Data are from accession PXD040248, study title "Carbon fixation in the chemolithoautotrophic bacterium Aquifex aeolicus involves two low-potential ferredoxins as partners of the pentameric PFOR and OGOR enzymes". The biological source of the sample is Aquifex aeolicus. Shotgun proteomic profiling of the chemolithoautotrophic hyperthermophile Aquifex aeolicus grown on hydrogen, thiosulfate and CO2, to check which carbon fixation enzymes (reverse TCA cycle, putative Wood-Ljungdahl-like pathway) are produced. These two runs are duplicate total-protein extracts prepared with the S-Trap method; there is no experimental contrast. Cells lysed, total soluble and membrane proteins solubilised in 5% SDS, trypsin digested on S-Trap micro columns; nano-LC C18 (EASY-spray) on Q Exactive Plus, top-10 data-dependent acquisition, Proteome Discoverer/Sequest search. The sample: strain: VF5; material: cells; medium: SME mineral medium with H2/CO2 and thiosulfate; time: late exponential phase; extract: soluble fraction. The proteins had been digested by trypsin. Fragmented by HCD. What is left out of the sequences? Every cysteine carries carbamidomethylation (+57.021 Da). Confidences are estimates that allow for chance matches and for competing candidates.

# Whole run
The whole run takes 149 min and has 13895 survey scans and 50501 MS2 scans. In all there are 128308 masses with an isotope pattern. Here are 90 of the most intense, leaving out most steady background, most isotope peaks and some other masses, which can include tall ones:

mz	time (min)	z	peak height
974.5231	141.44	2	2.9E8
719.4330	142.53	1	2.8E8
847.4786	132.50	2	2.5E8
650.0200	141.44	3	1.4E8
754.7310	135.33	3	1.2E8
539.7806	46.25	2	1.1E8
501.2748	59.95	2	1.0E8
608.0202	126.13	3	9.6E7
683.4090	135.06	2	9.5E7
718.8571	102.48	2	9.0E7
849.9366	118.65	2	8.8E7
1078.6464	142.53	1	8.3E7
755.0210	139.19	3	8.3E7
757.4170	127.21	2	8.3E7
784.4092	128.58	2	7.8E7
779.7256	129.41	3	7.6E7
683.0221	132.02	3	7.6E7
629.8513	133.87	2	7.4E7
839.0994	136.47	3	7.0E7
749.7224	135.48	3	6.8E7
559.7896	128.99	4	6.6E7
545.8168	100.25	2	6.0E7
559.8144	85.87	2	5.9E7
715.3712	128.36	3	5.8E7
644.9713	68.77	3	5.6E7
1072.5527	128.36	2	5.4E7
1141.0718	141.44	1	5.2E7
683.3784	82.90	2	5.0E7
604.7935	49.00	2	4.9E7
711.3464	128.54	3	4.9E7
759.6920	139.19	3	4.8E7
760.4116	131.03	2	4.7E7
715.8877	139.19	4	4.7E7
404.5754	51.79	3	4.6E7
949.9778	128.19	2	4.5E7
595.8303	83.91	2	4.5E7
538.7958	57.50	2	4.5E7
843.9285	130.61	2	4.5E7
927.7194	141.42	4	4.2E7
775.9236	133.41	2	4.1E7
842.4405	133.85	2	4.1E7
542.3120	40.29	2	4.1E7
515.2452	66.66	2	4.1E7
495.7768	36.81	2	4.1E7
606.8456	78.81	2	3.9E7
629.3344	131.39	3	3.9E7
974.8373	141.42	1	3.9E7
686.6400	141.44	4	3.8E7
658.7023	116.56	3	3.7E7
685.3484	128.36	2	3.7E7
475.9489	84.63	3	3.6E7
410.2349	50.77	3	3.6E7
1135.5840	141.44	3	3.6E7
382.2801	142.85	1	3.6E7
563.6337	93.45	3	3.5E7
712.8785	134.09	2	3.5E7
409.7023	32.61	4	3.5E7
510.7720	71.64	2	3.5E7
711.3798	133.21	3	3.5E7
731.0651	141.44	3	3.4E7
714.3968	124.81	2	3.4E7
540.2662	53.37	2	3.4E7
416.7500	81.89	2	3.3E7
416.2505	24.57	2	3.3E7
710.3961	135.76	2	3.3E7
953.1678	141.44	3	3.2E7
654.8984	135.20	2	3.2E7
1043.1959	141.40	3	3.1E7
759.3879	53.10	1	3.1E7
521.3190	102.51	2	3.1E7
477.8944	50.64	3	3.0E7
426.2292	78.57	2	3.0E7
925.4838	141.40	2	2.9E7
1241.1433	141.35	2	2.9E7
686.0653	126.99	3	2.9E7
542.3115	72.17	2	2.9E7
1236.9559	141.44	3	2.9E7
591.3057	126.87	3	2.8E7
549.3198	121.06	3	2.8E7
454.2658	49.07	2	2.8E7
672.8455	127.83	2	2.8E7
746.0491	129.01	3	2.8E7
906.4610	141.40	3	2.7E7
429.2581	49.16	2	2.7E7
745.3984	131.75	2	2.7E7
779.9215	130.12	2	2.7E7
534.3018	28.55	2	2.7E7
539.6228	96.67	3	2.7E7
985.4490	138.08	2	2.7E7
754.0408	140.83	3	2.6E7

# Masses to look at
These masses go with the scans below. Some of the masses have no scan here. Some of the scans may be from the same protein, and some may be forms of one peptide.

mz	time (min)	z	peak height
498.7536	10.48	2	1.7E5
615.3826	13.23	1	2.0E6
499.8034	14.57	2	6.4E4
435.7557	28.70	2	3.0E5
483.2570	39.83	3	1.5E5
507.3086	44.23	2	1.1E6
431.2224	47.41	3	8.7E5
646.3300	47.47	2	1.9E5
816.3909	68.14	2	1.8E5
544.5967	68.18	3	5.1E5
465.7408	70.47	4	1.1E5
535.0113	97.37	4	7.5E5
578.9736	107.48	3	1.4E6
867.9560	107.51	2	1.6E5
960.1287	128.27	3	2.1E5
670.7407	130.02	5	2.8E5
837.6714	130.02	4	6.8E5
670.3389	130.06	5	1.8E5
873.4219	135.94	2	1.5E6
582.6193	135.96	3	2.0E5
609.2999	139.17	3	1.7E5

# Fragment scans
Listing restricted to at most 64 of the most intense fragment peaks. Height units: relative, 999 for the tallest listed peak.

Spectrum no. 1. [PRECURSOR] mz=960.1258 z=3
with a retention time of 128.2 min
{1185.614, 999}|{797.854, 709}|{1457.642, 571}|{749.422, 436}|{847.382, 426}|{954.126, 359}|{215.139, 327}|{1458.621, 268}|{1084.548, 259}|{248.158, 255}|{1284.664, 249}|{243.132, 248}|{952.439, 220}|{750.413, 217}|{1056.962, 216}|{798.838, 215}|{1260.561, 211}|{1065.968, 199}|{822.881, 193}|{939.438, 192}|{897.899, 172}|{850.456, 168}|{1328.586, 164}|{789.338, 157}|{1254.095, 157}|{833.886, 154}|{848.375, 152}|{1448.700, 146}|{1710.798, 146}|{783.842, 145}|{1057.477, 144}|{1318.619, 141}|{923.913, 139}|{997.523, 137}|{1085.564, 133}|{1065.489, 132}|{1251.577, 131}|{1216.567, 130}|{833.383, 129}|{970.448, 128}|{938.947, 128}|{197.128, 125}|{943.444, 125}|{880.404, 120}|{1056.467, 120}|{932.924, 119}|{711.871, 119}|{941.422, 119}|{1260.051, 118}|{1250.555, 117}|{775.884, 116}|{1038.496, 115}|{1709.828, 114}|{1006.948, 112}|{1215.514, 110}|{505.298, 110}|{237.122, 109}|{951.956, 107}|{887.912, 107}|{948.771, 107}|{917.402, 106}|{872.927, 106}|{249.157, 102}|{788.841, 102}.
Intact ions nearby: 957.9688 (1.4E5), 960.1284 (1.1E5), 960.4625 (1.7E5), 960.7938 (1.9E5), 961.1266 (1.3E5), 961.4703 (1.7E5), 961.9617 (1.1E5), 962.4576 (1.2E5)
Assigned peaks: 248.158 [y(2) +TK], 505.298 [y(5) +GSI], 749.422 [y(7) +PF], 850.456 [y(8) +T], 997.523 [y(9) +F], 1084.548 [y(10) +S], 1185.614 [y(11) +T], 1284.664 [y(12) +V], 775.884 [y(14)++ +EH], 1254.095 [y(22)++], 1318.619 [y(23)++ +E], 243.132 [b(2) +EL], 1215.514 [b(10)], 1328.586 [b(11) +I], 1457.642 [b(12) +E], 797.854 [b(13)++ +H], 847.382 [b(14)++ +V], 897.899 [b(15)++ +T], 941.422 [b(16)++ +S], 1065.489 [b(18)++ +FT], 788.841 [b(13)-H2O++], 789.338 [b(13)-NH3++], 932.924 [b(16)-NH3++], 1056.467 [b(18)-H2O++], 1056.962 [b(18)-NH3++], 1250.555 [b(22)-H2O++], 215.139 [a(2)], 954.126 [parent-H2O+++]
ID: ELEEENDERAIEHVTSFTPFGSITK
Match confidence: 98%
Other candidates: n/a

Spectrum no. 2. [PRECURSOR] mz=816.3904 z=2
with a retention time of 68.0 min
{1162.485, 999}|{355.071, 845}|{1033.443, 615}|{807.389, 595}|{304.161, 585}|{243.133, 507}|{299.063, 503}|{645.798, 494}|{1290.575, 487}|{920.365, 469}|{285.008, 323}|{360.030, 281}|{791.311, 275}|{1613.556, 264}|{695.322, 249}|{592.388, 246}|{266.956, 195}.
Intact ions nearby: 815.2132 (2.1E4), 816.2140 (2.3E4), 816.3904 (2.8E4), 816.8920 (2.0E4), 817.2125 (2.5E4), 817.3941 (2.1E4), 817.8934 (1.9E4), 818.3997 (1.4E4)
Assigned peaks: 304.161 [y(2) +ER], 791.311 [y(6)], 920.365 [y(7) +E], 1033.443 [y(8) +L], 1162.485 [y(9) +E], 1290.575 [y(10) +K], 645.798 [y(10)++], 695.322 [y(11)++ +V], 243.133 [b(2) +EI], 807.389 [parent-H2O++]
ID: EIVKELEEENDER
Match confidence: 99%
Other candidates: n/a

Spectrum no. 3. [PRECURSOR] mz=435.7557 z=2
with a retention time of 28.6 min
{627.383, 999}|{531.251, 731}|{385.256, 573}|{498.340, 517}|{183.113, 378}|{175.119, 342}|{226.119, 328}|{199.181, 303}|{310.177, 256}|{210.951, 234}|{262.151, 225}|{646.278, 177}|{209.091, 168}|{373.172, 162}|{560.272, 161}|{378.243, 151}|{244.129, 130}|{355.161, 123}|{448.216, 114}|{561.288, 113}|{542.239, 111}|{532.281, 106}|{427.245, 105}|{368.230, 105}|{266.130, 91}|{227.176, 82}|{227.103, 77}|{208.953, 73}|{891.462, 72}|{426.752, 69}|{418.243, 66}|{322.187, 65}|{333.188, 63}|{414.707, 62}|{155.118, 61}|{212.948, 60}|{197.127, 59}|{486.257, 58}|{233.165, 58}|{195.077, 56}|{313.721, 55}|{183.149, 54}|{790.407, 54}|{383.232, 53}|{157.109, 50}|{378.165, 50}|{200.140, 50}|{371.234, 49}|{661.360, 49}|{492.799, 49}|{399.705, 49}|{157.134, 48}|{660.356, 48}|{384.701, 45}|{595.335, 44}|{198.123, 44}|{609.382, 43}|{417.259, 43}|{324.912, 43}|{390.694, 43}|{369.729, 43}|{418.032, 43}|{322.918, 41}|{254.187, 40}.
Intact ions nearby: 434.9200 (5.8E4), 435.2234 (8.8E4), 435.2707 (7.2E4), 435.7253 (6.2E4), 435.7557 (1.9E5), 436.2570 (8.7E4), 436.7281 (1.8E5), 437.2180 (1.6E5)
Assigned peaks: 175.119 [y(1) +R], 385.256 [y(3) +PL], 498.340 [y(4) +I], 627.383 [y(5) +E], 378.243 [y(6)++ +K], 244.129 [b(2) +DK], 373.172 [b(3) +E], 486.257 [b(4) +I], 157.109 [y(1)-H2O], 368.230 [y(3)-NH3], 369.729 [y(6)-NH3++], 226.119 [b(2)-H2O], 227.103 [b(2)-NH3], 355.161 [b(3)-H2O], 426.752 [parent-H2O++], 427.245 [parent-NH3++]
ID: DKEIPLR
Match confidence: 99%
Other candidates: n/a

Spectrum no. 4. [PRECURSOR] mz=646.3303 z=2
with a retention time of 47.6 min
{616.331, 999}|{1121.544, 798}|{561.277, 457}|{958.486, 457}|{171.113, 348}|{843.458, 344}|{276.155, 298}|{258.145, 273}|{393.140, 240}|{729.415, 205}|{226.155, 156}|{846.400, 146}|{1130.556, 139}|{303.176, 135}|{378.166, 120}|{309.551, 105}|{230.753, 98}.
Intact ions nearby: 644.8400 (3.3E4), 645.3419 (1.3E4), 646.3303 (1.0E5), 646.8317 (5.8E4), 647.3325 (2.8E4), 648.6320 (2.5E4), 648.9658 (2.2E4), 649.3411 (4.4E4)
Assigned peaks: 276.155 [y(2) +EK], 616.331 [y(5) +PKD], 729.415 [y(6) +L], 843.458 [y(7) +N], 958.486 [y(8) +D], 1121.544 [y(9) +Y], 561.277 [y(9)++], 171.113 [b(2) +AV], 258.145 [y(2)-H2O], 226.155 [internal PK], 378.166 [internal VYD], 393.140 [internal YDN]
ID: AVYDNLPKDEK
Match confidence: 99%
Other candidates: n/a

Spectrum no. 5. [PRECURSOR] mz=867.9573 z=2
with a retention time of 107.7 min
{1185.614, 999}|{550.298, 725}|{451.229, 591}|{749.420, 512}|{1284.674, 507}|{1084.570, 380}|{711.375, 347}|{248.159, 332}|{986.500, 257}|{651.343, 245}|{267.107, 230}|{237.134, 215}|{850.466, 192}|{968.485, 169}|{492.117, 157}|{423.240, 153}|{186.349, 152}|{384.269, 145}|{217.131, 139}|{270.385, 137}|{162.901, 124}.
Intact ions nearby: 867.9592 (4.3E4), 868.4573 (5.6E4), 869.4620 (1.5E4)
Against scan 1, this peptide measures about 1143.46 Da lighter. Recurring here: scan 1's y(2), y(7), y(8), y(10), y(11) and y(12).
Assigned peaks: 248.159 [y(2) +TK], 749.420 [y(7)], 850.466 [y(8) +T], 1084.570 [y(10) +SF], 1185.614 [y(11) +T], 1284.674 [y(12) +V], 711.375 [y(13)++ +H], 451.229 [b(4)], 550.298 [b(5) +V], 651.343 [b(6) +T], 986.500 [b(9) +SFT], 968.485 [b(9)-H2O], 237.134 [internal HV], 267.107 [internal EH]
ID: AIEHVTSFTPFGSITK
Match confidence: 90%
Other candidates: n/a

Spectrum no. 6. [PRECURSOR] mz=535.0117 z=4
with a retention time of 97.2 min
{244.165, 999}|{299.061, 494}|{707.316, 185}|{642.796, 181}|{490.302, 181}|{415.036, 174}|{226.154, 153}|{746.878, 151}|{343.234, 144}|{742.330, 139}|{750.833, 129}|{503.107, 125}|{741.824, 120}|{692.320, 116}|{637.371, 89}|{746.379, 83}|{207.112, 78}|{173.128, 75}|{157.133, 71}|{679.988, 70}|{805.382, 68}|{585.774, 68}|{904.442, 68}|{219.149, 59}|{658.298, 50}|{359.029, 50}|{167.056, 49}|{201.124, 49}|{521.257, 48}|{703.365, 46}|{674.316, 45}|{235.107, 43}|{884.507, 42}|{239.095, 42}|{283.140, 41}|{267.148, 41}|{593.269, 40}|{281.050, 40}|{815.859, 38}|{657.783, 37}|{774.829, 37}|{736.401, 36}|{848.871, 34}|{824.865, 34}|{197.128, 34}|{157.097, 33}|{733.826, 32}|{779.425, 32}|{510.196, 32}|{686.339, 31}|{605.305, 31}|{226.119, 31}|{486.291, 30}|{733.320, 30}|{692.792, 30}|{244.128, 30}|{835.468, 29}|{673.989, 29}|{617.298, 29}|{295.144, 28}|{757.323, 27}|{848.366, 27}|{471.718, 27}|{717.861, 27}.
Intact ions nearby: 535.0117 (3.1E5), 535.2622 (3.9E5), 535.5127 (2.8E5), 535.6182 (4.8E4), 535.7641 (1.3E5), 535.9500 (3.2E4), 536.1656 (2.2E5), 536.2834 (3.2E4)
Assigned peaks: 244.165 [y(2) +PK], 343.234 [y(3) +V], 490.302 [y(4) +F], 637.371 [y(5) +F], 617.298 [y(10)++], 679.988 [y(17)+++], 157.097 [b(2) +VG], 658.298 [b(6)], 904.442 [b(8) +FV], 521.257 [b(9)++ +H], 585.774 [b(10)++ +E], 642.796 [b(11)++ +N], 707.316 [b(12)++ +E], 750.833 [b(13)++ +S], 226.154 [y(2)-H2O], 741.824 [b(13)-H2O++], 815.859 [b(14)-NH3++], 244.128 [a(3)], 197.128 [internal VP], 207.112 [internal SF-CO], 235.107 [internal SF], 267.148 [internal FF-CO], 295.144 [internal FF], 510.196 [internal HENE], 742.330 [b(13)-H2O++ isotope]
ID: VGDKEEFVHENESFFVPK
Match confidence: 99%
Other candidates: n/a

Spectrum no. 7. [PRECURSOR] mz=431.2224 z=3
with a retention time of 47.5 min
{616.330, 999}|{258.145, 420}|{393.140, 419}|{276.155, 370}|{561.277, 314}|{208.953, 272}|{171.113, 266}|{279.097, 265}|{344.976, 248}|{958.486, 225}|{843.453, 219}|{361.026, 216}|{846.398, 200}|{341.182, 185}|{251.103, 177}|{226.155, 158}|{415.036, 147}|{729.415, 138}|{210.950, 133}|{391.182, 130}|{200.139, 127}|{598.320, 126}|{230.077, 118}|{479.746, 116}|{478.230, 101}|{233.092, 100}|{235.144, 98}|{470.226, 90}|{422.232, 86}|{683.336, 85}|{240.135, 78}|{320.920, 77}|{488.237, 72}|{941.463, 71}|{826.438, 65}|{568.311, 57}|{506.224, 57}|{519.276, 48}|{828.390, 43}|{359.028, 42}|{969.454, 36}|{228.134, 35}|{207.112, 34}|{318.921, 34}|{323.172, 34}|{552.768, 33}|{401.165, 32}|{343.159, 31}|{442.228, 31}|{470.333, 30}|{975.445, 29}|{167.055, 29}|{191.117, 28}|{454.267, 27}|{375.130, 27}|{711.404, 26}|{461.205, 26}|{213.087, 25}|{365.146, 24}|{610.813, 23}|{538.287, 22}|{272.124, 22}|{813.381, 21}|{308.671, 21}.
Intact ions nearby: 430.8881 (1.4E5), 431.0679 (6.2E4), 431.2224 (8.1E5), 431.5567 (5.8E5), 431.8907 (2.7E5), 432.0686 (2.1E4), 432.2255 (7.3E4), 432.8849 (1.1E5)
Same neutral mass as scan 4, at another charge and at about the same time. Shared peaks include scan 4's b(2), y(2), y(5), y(6), y(7), y(8) and y(9)++.
Assigned peaks: 276.155 [y(2) +EK], 391.182 [y(3) +D], 519.276 [y(4) +K], 616.330 [y(5) +P], 308.671 [y(5)++], 729.415 [y(6) +L], 843.453 [y(7) +N], 422.232 [y(7)++], 958.486 [y(8) +D], 479.746 [y(8)++], 561.277 [y(9)++ +Y], 610.813 [y(10)++ +V], 171.113 [b(2) +AV], 258.145 [y(2)-H2O], 598.320 [y(5)-H2O], 711.404 [y(6)-H2O], 826.438 [y(7)-NH3], 941.463 [y(8)-NH3], 552.768 [y(9)-NH3++], 200.139 [internal NL-CO], 226.155 [internal PK], 228.134 [internal NL], 230.077 [internal DN], 251.103 [internal YD-CO], 279.097 [internal YD], 341.182 [internal PKD], 343.159 [internal DNL], 393.140 [internal YDN], 454.267 [internal LPKD], 470.226 [internal PKDE], 506.224 [internal YDNL]
ID: AVYDNLPKDEK
Match confidence: 99%
Other candidates: n/a

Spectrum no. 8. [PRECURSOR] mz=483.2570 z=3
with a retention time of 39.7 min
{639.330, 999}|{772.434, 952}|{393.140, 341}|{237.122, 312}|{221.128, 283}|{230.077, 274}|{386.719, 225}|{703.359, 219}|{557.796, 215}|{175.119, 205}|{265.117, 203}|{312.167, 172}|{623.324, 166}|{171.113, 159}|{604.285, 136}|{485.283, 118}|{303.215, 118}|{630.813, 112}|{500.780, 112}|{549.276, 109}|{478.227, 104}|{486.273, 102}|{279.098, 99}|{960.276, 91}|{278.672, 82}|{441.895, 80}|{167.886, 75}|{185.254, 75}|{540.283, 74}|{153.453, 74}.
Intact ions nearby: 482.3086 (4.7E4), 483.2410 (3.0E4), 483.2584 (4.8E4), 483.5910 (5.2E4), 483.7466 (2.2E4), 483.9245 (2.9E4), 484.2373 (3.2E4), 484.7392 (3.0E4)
Relative to scan 4, this peptide measures about 156.10 Da heavier. The peaks in common include scan 4's b(2). Moved by the same mass, divided by the ion's charge: scan 4's y(5) to 772.434 (y(6) here), y(9)++ to 639.330 (y(10)++ here).
Assigned peaks: 175.119 [y(1) +R], 303.215 [y(2) +K], 772.434 [y(6)], 386.719 [y(6)++], 557.796 [y(9)++ +DNL], 639.330 [y(10)++ +Y], 171.113 [b(2) +AV], 549.276 [y(9)-NH3++], 630.813 [y(10)-NH3++], 230.077 [internal DN], 279.098 [internal YD], 393.140 [internal YDN]
ID: AVYDNLPKDEKR
Match confidence: 90%
Other candidates: n/a

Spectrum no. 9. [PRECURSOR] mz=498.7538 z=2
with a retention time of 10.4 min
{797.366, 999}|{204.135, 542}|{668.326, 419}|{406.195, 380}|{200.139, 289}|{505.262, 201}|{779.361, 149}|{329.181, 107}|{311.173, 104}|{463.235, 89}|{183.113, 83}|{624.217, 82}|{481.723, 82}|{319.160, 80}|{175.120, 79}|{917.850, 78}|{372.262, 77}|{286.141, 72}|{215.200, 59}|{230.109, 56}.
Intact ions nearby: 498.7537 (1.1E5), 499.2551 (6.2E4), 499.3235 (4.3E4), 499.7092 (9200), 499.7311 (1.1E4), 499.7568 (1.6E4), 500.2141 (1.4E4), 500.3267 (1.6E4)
Assigned peaks: 204.135 [y(2) +GK], 319.160 [y(3) +D], 406.195 [y(4) +S], 505.262 [y(5) +V], 668.326 [y(6) +Y], 797.366 [y(7) +E], 463.235 [y(8)++ +K], 200.139 [b(2) +AK], 329.181 [b(3) +E], 779.361 [y(7)-H2O], 183.113 [b(2)-NH3], 311.173 [b(3)-H2O]
ID: AKEYVSDGK
Match confidence: 99%
Other candidates: n/a

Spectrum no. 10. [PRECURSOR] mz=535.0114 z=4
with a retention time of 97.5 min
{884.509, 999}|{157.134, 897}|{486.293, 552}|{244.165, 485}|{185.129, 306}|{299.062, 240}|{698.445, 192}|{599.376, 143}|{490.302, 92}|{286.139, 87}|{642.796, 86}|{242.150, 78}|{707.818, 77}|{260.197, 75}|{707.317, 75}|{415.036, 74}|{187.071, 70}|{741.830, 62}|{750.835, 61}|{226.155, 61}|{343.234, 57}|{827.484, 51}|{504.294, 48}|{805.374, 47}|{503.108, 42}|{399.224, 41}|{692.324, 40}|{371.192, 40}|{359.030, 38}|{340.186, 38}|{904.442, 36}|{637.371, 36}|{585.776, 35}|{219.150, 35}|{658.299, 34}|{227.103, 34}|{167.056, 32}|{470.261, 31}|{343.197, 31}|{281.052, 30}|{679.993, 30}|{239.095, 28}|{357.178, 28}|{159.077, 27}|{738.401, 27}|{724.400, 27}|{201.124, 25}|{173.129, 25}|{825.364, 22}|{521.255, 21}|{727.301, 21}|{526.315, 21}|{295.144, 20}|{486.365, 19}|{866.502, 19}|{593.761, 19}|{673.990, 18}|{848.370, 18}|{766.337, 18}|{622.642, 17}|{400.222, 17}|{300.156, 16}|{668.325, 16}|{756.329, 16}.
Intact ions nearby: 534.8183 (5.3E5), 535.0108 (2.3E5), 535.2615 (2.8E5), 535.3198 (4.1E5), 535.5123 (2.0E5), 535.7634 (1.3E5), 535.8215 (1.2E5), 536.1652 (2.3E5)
The same precursor as scan 6 and at about the same time. Recurring here: scan 6's b(11)++, b(12)++, b(13)++, y(2), y(3), y(4), y(5) and y(17)+++.
Assigned peaks: 244.165 [y(2) +PK], 343.234 [y(3) +V], 490.302 [y(4) +F], 637.371 [y(5) +F], 724.400 [y(6) +S], 622.642 [y(15)+++], 679.993 [y(17)+++ +GD], 400.222 [b(4)], 658.299 [b(6) +EE], 805.374 [b(7) +F], 904.442 [b(8) +V], 521.255 [b(9)++ +H], 585.776 [b(10)++ +E], 642.796 [b(11)++ +N], 707.317 [b(12)++ +E], 750.835 [b(13)++ +S], 226.155 [y(2)-H2O], 741.830 [b(13)-H2O++], 707.818 [b(12)++ isotope]
ID: VGDKEEFVHENESFFVPK
Match confidence: 99%
Other candidates: n/a
Another precursor seems to contribute: AIGEVIPELK, 2+, precursor 534.82. Ions: 185.129 [b(2)], 242.150 [b(3)], 260.197 [y(2)], 371.192 [b(4)], 470.261 [b(5)], 486.293 [y(4)], 599.376 [y(5)], 698.445 [y(6)], 827.484 [y(7)], 884.509 [y(8)]

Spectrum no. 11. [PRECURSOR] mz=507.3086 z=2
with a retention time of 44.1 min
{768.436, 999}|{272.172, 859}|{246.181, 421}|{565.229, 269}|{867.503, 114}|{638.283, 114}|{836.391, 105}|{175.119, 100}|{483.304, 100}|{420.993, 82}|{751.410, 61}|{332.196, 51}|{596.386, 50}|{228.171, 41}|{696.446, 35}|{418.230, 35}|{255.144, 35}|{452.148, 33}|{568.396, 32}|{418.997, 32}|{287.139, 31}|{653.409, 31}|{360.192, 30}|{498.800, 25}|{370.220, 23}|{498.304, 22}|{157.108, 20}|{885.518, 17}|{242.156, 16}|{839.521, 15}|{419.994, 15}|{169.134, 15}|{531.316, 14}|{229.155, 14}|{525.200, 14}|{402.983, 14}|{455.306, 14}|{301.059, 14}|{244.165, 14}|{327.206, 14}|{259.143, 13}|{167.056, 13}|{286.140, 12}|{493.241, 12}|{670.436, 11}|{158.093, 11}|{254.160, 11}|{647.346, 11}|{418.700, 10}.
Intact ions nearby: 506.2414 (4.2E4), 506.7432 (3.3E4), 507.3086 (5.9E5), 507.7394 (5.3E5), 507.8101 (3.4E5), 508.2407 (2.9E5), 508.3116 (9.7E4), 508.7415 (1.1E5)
Assigned peaks: 246.181 [y(2) +VK], 418.230 [y(4) +GD], 531.316 [y(5) +I], 370.220 [b(3) +RNV], 483.304 [b(4) +L], 242.156 [b(4)++], 596.386 [b(5) +I], 653.409 [b(6) +G], 327.206 [b(6)++], 768.436 [b(7) +D], 867.503 [b(8) +V], 228.171 [y(2)-H2O], 229.155 [y(2)-NH3], 751.410 [b(7)-NH3], 455.306 [a(4)], 568.396 [a(5)], 498.304 [parent-H2O++], 498.800 [parent-NH3++], 286.140 [internal IGD]
ID: RNVLIGDVK
Match confidence: 99%
Other candidates: n/a

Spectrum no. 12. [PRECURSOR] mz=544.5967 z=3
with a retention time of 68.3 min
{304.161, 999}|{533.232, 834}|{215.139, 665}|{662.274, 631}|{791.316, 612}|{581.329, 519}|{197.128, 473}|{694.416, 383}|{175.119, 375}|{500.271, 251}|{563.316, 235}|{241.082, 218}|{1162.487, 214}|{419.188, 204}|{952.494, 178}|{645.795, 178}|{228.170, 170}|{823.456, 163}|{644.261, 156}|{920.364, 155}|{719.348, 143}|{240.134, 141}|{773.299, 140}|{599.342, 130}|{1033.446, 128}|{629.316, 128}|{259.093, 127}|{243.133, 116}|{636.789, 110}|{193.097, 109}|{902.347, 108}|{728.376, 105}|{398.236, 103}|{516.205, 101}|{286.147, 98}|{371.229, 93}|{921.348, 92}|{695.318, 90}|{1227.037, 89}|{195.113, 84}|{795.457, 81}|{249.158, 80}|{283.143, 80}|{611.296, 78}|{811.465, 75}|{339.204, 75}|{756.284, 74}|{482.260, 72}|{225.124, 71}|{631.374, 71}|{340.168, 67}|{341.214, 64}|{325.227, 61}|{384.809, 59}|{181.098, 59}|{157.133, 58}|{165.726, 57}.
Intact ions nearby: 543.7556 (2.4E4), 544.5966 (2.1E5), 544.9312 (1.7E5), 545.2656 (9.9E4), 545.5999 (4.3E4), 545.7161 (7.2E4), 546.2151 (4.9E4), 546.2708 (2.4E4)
The same neutral mass as scan 2, at another charge and at about the same time. Recurring here: scan 2's b(2), y(2), y(6), y(7), y(8), y(9) and y(10)++.
Assigned peaks: 175.119 [y(1) +R], 304.161 [y(2) +E], 419.188 [y(3) +D], 533.232 [y(4) +N], 662.274 [y(5) +E], 791.316 [y(6) +E], 920.364 [y(7) +E], 1033.446 [y(8) +L], 1162.487 [y(9) +E], 645.795 [y(10)++ +K], 243.133 [b(2) +EI], 599.342 [b(5) +VKE], 516.205 [y(4)-NH3], 644.261 [y(5)-H2O], 773.299 [y(6)-H2O], 902.347 [y(7)-H2O], 636.789 [y(10)-H2O++], 225.124 [b(2)-H2O], 581.329 [b(5)-H2O], 694.416 [b(6)-H2O], 823.456 [b(7)-H2O], 952.494 [b(8)-H2O], 215.139 [a(2)], 228.170 [internal VK], 241.082 [internal EE-H2O], 259.093 [internal EE], 371.229 [internal KEL], 500.271 [internal KELE]
ID: EIVKELEEENDER
Match confidence: 99%
Other candidates: n/a

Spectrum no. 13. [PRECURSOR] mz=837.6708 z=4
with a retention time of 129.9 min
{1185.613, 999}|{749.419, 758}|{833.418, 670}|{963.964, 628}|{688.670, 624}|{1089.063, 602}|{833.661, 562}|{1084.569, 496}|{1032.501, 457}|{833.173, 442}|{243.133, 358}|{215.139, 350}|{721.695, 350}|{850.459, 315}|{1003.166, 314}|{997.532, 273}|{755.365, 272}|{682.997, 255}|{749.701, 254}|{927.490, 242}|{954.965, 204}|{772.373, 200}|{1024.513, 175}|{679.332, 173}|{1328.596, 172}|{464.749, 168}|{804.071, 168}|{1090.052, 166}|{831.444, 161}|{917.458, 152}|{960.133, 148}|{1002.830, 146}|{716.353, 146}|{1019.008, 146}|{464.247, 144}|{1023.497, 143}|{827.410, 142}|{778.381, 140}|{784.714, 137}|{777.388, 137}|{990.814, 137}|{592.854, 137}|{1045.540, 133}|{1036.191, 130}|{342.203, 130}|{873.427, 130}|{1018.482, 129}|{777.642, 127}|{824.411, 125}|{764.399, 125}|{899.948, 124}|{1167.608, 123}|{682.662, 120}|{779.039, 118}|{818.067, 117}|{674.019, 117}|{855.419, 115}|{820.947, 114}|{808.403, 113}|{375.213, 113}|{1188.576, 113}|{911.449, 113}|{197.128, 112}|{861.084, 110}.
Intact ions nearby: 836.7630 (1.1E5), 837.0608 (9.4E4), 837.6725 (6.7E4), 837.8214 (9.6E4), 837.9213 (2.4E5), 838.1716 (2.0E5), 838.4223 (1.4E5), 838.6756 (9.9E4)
Against scan 1, the neutral mass is about 469.30 Da heavier. The peaks in common include scan 1's b(2), y(7), y(8), y(9), y(10) and y(11). Shifted by that mass, divided by the ion's charge: that scan's b(13)++ to 1032.501 (b(17)++ here).
Assigned peaks: 749.419 [y(7)], 375.213 [y(7)++], 850.459 [y(8) +T], 997.532 [y(9) +F], 1084.569 [y(10) +S], 1185.613 [y(11) +T], 674.019 [y(18)+++], 960.133 [y(25)+++], 1002.830 [y(26)+++ +K], 243.133 [b(2) +EI], 342.203 [b(3) +V], 1328.596 [b(11)], 963.964 [b(16)++], 1032.501 [b(17)++ +H], 688.670 [b(17)+++], 721.695 [b(18)+++ +V], 755.365 [b(19)+++ +T], 833.418 [b(21)+++ +SF], 1167.608 [y(11)-H2O], 954.965 [b(16)-H2O++], 1023.497 [b(17)-H2O++], 215.139 [a(2)], 833.173 [parent-H2O++++], 1003.166 [y(26)+++ isotope]
ID: EIVKELEEENDERAIEHVTSFTPFGSITK
Match confidence: 90%
Other candidates: n/a

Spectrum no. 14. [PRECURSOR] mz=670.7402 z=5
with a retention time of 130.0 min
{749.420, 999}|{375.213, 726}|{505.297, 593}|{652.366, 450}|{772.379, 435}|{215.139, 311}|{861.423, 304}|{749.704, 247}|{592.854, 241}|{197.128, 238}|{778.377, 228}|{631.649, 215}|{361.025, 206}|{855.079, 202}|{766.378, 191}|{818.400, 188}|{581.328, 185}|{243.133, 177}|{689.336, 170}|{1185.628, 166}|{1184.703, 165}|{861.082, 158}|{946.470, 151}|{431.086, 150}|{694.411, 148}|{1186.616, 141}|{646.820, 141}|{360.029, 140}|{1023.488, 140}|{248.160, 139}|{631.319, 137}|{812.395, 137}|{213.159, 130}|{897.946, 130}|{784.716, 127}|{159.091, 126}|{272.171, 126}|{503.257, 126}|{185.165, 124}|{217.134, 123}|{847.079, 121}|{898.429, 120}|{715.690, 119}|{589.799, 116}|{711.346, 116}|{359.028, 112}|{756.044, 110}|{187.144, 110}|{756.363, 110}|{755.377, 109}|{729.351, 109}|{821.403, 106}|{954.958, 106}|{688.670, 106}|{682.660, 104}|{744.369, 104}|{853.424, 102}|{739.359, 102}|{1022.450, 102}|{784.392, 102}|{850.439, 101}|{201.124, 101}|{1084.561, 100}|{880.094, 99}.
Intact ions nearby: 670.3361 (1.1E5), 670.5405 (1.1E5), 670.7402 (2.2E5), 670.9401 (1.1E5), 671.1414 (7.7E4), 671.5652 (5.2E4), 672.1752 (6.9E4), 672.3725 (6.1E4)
Assigned peaks: 248.160 [y(2) +TK], 505.297 [y(5) +GSI], 652.366 [y(6) +F], 749.420 [y(7) +P], 375.213 [y(7)++], 1084.561 [y(10) +SFT], 1185.628 [y(11) +T], 243.133 [b(2) +EI], 688.670 [b(17)+++], 755.377 [b(19)+++ +VT], 784.392 [b(20)+++ +S], 581.328 [b(5)-H2O], 694.411 [b(6)-H2O], 954.958 [b(16)-H2O++], 1023.488 [b(17)-H2O++], 215.139 [a(2)]
ID: EIVKELEEENDERAIEHVTSFTPFGSITK selected as M+2
Match confidence: 90%
Other candidates: n/a

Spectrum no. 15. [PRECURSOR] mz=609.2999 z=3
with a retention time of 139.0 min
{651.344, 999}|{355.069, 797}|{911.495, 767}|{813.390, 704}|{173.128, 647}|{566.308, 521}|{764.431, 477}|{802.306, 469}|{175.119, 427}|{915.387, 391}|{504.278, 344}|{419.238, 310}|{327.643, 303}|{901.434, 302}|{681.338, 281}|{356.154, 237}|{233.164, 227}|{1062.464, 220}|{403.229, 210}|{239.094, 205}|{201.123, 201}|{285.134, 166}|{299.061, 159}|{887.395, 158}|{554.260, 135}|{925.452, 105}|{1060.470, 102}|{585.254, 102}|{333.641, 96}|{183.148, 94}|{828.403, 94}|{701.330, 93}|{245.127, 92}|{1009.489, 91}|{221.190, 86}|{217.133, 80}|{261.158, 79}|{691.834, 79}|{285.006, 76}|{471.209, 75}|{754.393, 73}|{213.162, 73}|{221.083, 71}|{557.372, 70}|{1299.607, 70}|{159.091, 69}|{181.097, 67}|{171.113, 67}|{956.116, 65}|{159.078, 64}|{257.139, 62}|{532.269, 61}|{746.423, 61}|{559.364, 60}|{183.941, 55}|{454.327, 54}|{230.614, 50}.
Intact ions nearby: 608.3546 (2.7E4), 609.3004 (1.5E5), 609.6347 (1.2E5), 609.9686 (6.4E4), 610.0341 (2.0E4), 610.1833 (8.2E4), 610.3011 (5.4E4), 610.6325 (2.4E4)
Assigned peaks: 175.119 [y(1) +R], 403.229 [y(3) +LD], 504.278 [y(4) +T], 651.344 [y(5) +F], 764.431 [y(6) +L], 911.495 [y(7) +F], 285.134 [b(2) +HF], 471.209 [b(3) +W], 585.254 [b(4) +N], 802.306 [b(6) +CG], 915.387 [b(7) +I], 1062.464 [b(8) +F], 746.423 [y(6)-H2O], 257.139 [a(2)], 887.395 [a(7)], 171.113 [internal GI], 233.164 [internal IF-CO], 261.158 [internal IF], 159.091 [imm(W)]
ID: HFWNCGIFLFTLDR
Match confidence: 99%
Other candidates: n/a

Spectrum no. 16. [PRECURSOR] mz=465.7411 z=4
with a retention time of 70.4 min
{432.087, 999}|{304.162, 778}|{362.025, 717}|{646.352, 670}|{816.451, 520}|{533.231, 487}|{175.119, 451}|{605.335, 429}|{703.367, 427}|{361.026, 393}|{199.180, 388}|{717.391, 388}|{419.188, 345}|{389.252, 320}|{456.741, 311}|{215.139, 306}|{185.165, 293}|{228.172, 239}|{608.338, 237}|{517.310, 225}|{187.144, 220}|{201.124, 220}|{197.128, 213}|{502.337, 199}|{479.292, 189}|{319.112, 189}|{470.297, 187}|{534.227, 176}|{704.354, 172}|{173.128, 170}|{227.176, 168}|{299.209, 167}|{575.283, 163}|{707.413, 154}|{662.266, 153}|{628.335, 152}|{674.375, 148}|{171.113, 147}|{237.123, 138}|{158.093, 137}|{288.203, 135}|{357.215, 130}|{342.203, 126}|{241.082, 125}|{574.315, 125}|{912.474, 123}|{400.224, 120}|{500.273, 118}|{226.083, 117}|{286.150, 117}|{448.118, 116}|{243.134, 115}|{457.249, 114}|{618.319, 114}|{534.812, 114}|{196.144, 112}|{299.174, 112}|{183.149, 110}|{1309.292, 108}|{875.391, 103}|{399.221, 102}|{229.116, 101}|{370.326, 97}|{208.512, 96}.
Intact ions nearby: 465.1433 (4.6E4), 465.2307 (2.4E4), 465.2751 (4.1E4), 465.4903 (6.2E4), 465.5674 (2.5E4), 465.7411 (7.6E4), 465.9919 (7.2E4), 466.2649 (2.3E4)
Assigned peaks: 175.119 [y(1) +R], 304.162 [y(2) +E], 419.188 [y(3) +D], 533.231 [y(4) +N], 662.266 [y(5) +E], 228.172 [b(2) +VK], 357.215 [b(3) +E], 470.297 [b(4) +I], 534.812 [b(9)++], 158.093 [y(1)-NH3], 286.150 [y(2)-H2O], 342.203 [internal EIV], 500.273 [internal KELE]
ID: VKEIVKELEEENDER selected as M+1
Match confidence: 99%
Other candidates: n/a

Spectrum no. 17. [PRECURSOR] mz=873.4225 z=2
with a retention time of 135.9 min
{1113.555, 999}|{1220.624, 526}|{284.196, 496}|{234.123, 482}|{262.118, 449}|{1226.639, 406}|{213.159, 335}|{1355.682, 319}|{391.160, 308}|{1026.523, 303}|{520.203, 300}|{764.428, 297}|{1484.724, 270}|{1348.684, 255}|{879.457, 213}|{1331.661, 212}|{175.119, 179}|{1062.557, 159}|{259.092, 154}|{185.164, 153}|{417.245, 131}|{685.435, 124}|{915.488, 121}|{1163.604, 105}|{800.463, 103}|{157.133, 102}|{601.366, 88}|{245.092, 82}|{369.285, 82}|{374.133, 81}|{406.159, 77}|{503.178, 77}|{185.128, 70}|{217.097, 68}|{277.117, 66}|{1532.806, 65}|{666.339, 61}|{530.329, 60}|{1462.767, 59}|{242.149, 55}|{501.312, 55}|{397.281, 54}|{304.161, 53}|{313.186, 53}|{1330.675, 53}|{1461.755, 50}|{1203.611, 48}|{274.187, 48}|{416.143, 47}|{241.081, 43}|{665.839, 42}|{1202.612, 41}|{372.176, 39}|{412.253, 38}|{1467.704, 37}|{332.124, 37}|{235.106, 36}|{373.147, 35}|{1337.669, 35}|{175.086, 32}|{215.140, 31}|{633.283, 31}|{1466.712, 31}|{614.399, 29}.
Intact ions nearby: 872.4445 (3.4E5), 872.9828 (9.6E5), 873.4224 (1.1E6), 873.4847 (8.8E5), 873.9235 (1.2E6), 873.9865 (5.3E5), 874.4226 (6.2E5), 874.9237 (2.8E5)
Assigned peaks: 175.119 [y(1) +R], 304.161 [y(2) +E], 417.245 [y(3) +L], 530.329 [y(4) +I], 601.366 [y(5) +A], 764.428 [y(6) +Y], 879.457 [y(7) +D], 1026.523 [y(8) +F], 1113.555 [y(9) +S], 1226.639 [y(10) +I], 1355.682 [y(11) +E], 1484.724 [y(12) +E], 262.118 [b(2) +NF], 391.160 [b(3) +E], 520.203 [b(4) +E], 633.283 [b(5) +I], 1337.669 [y(11)-H2O], 1466.712 [y(12)-H2O], 1467.704 [y(12)-NH3], 245.092 [b(2)-NH3], 373.147 [b(3)-H2O], 374.133 [b(3)-NH3], 503.178 [b(4)-NH3], 234.123 [a(2)], 157.133 [internal AI-CO], 185.128 [internal AI], 217.097 [internal SF-H2O], 235.106 [internal SF], 241.081 [internal EE-H2O], 259.092 [internal EE], 277.117 [internal FE], 372.176 [internal EEI], 406.159 [internal FEE]
ID: NFEEISFDYAILER
Match confidence: 99%
Other candidates: n/a
Another precursor seems to contribute: VLAIQGTFDDALNIVR, 2+, precursor 872.98. Ions: 213.159 [b(2)], 274.187 [y(2)], 284.196 [b(3)], 397.281 [b(4)], 501.312 [y(4)], 614.399 [y(5)], 685.435 [y(6)], 800.463 [y(7)], 915.488 [y(8)], 1062.557 [y(9)], 1163.604 [y(10)], 1220.624 [y(11)], 1348.684 [y(12)], 1532.806 [y(14)]

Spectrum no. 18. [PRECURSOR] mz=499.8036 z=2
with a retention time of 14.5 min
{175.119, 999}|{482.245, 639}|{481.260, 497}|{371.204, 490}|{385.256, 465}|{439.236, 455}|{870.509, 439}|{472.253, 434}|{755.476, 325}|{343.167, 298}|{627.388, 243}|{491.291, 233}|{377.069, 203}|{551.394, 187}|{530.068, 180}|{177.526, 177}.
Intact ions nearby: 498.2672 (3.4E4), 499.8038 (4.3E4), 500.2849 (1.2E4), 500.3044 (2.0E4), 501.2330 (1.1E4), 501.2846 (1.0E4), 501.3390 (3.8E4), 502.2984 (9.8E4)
Against scan 3, this peptide measures about 128.10 Da heavier. Shared peaks include that scan's y(1), y(3) and y(5).
Assigned peaks: 175.119 [y(1) +R], 385.256 [y(3) +PL], 627.388 [y(5) +EI], 755.476 [y(6) +K], 870.509 [y(7) +D], 491.291 [parent-NH3++]
ID: KDKEIPLR
Match confidence: 99%
Other candidates: n/a

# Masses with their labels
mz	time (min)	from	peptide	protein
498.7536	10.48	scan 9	AKEYVSDGK	xanB
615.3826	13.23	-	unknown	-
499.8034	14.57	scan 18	KDKEIPLR	xanB
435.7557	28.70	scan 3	DKEIPLR	xanB
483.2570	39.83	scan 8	AVYDNLPKDEKR	xanB
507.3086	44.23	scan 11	RNVLIGDVK	xanB
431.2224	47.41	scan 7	AVYDNLPKDEK	xanB
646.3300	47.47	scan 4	AVYDNLPKDEK	xanB
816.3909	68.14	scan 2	EIVKELEEENDER	xanB
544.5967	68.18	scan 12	EIVKELEEENDER	xanB
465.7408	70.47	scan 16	VKEIVKELEEENDER selected as M+1	xanB
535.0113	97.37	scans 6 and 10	VGDKEEFVHENESFFVPK	xanB
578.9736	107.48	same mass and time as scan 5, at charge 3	AIEHVTSFTPFGSITK	xanB
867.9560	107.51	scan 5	AIEHVTSFTPFGSITK	xanB
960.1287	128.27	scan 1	ELEEENDERAIEHVTSFTPFGSITK	xanB
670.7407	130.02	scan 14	EIVKELEEENDERAIEHVTSFTPFGSITK selected as M+2	xanB
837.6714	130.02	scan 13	EIVKELEEENDERAIEHVTSFTPFGSITK	xanB
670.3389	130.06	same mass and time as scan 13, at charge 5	EIVKELEEENDERAIEHVTSFTPFGSITK	xanB
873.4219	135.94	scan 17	NFEEISFDYAILER	xanB
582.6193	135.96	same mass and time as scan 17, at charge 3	NFEEISFDYAILER	xanB
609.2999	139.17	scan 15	HFWNCGIFLFTLDR	xanB

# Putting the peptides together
- Scans 1, 2, 3, 4, 5, 6, 7, 8, 9, 10, 11, 12, 13, 14, 15, 16, 17 and 18: 14 peptides of mannose-1-phosphate guanylyltransferase (xanB, O66852). These scans cover residues 182-204, 231-244, 265-284, 329-359, 375-382 and 402-419 of its 453 residues.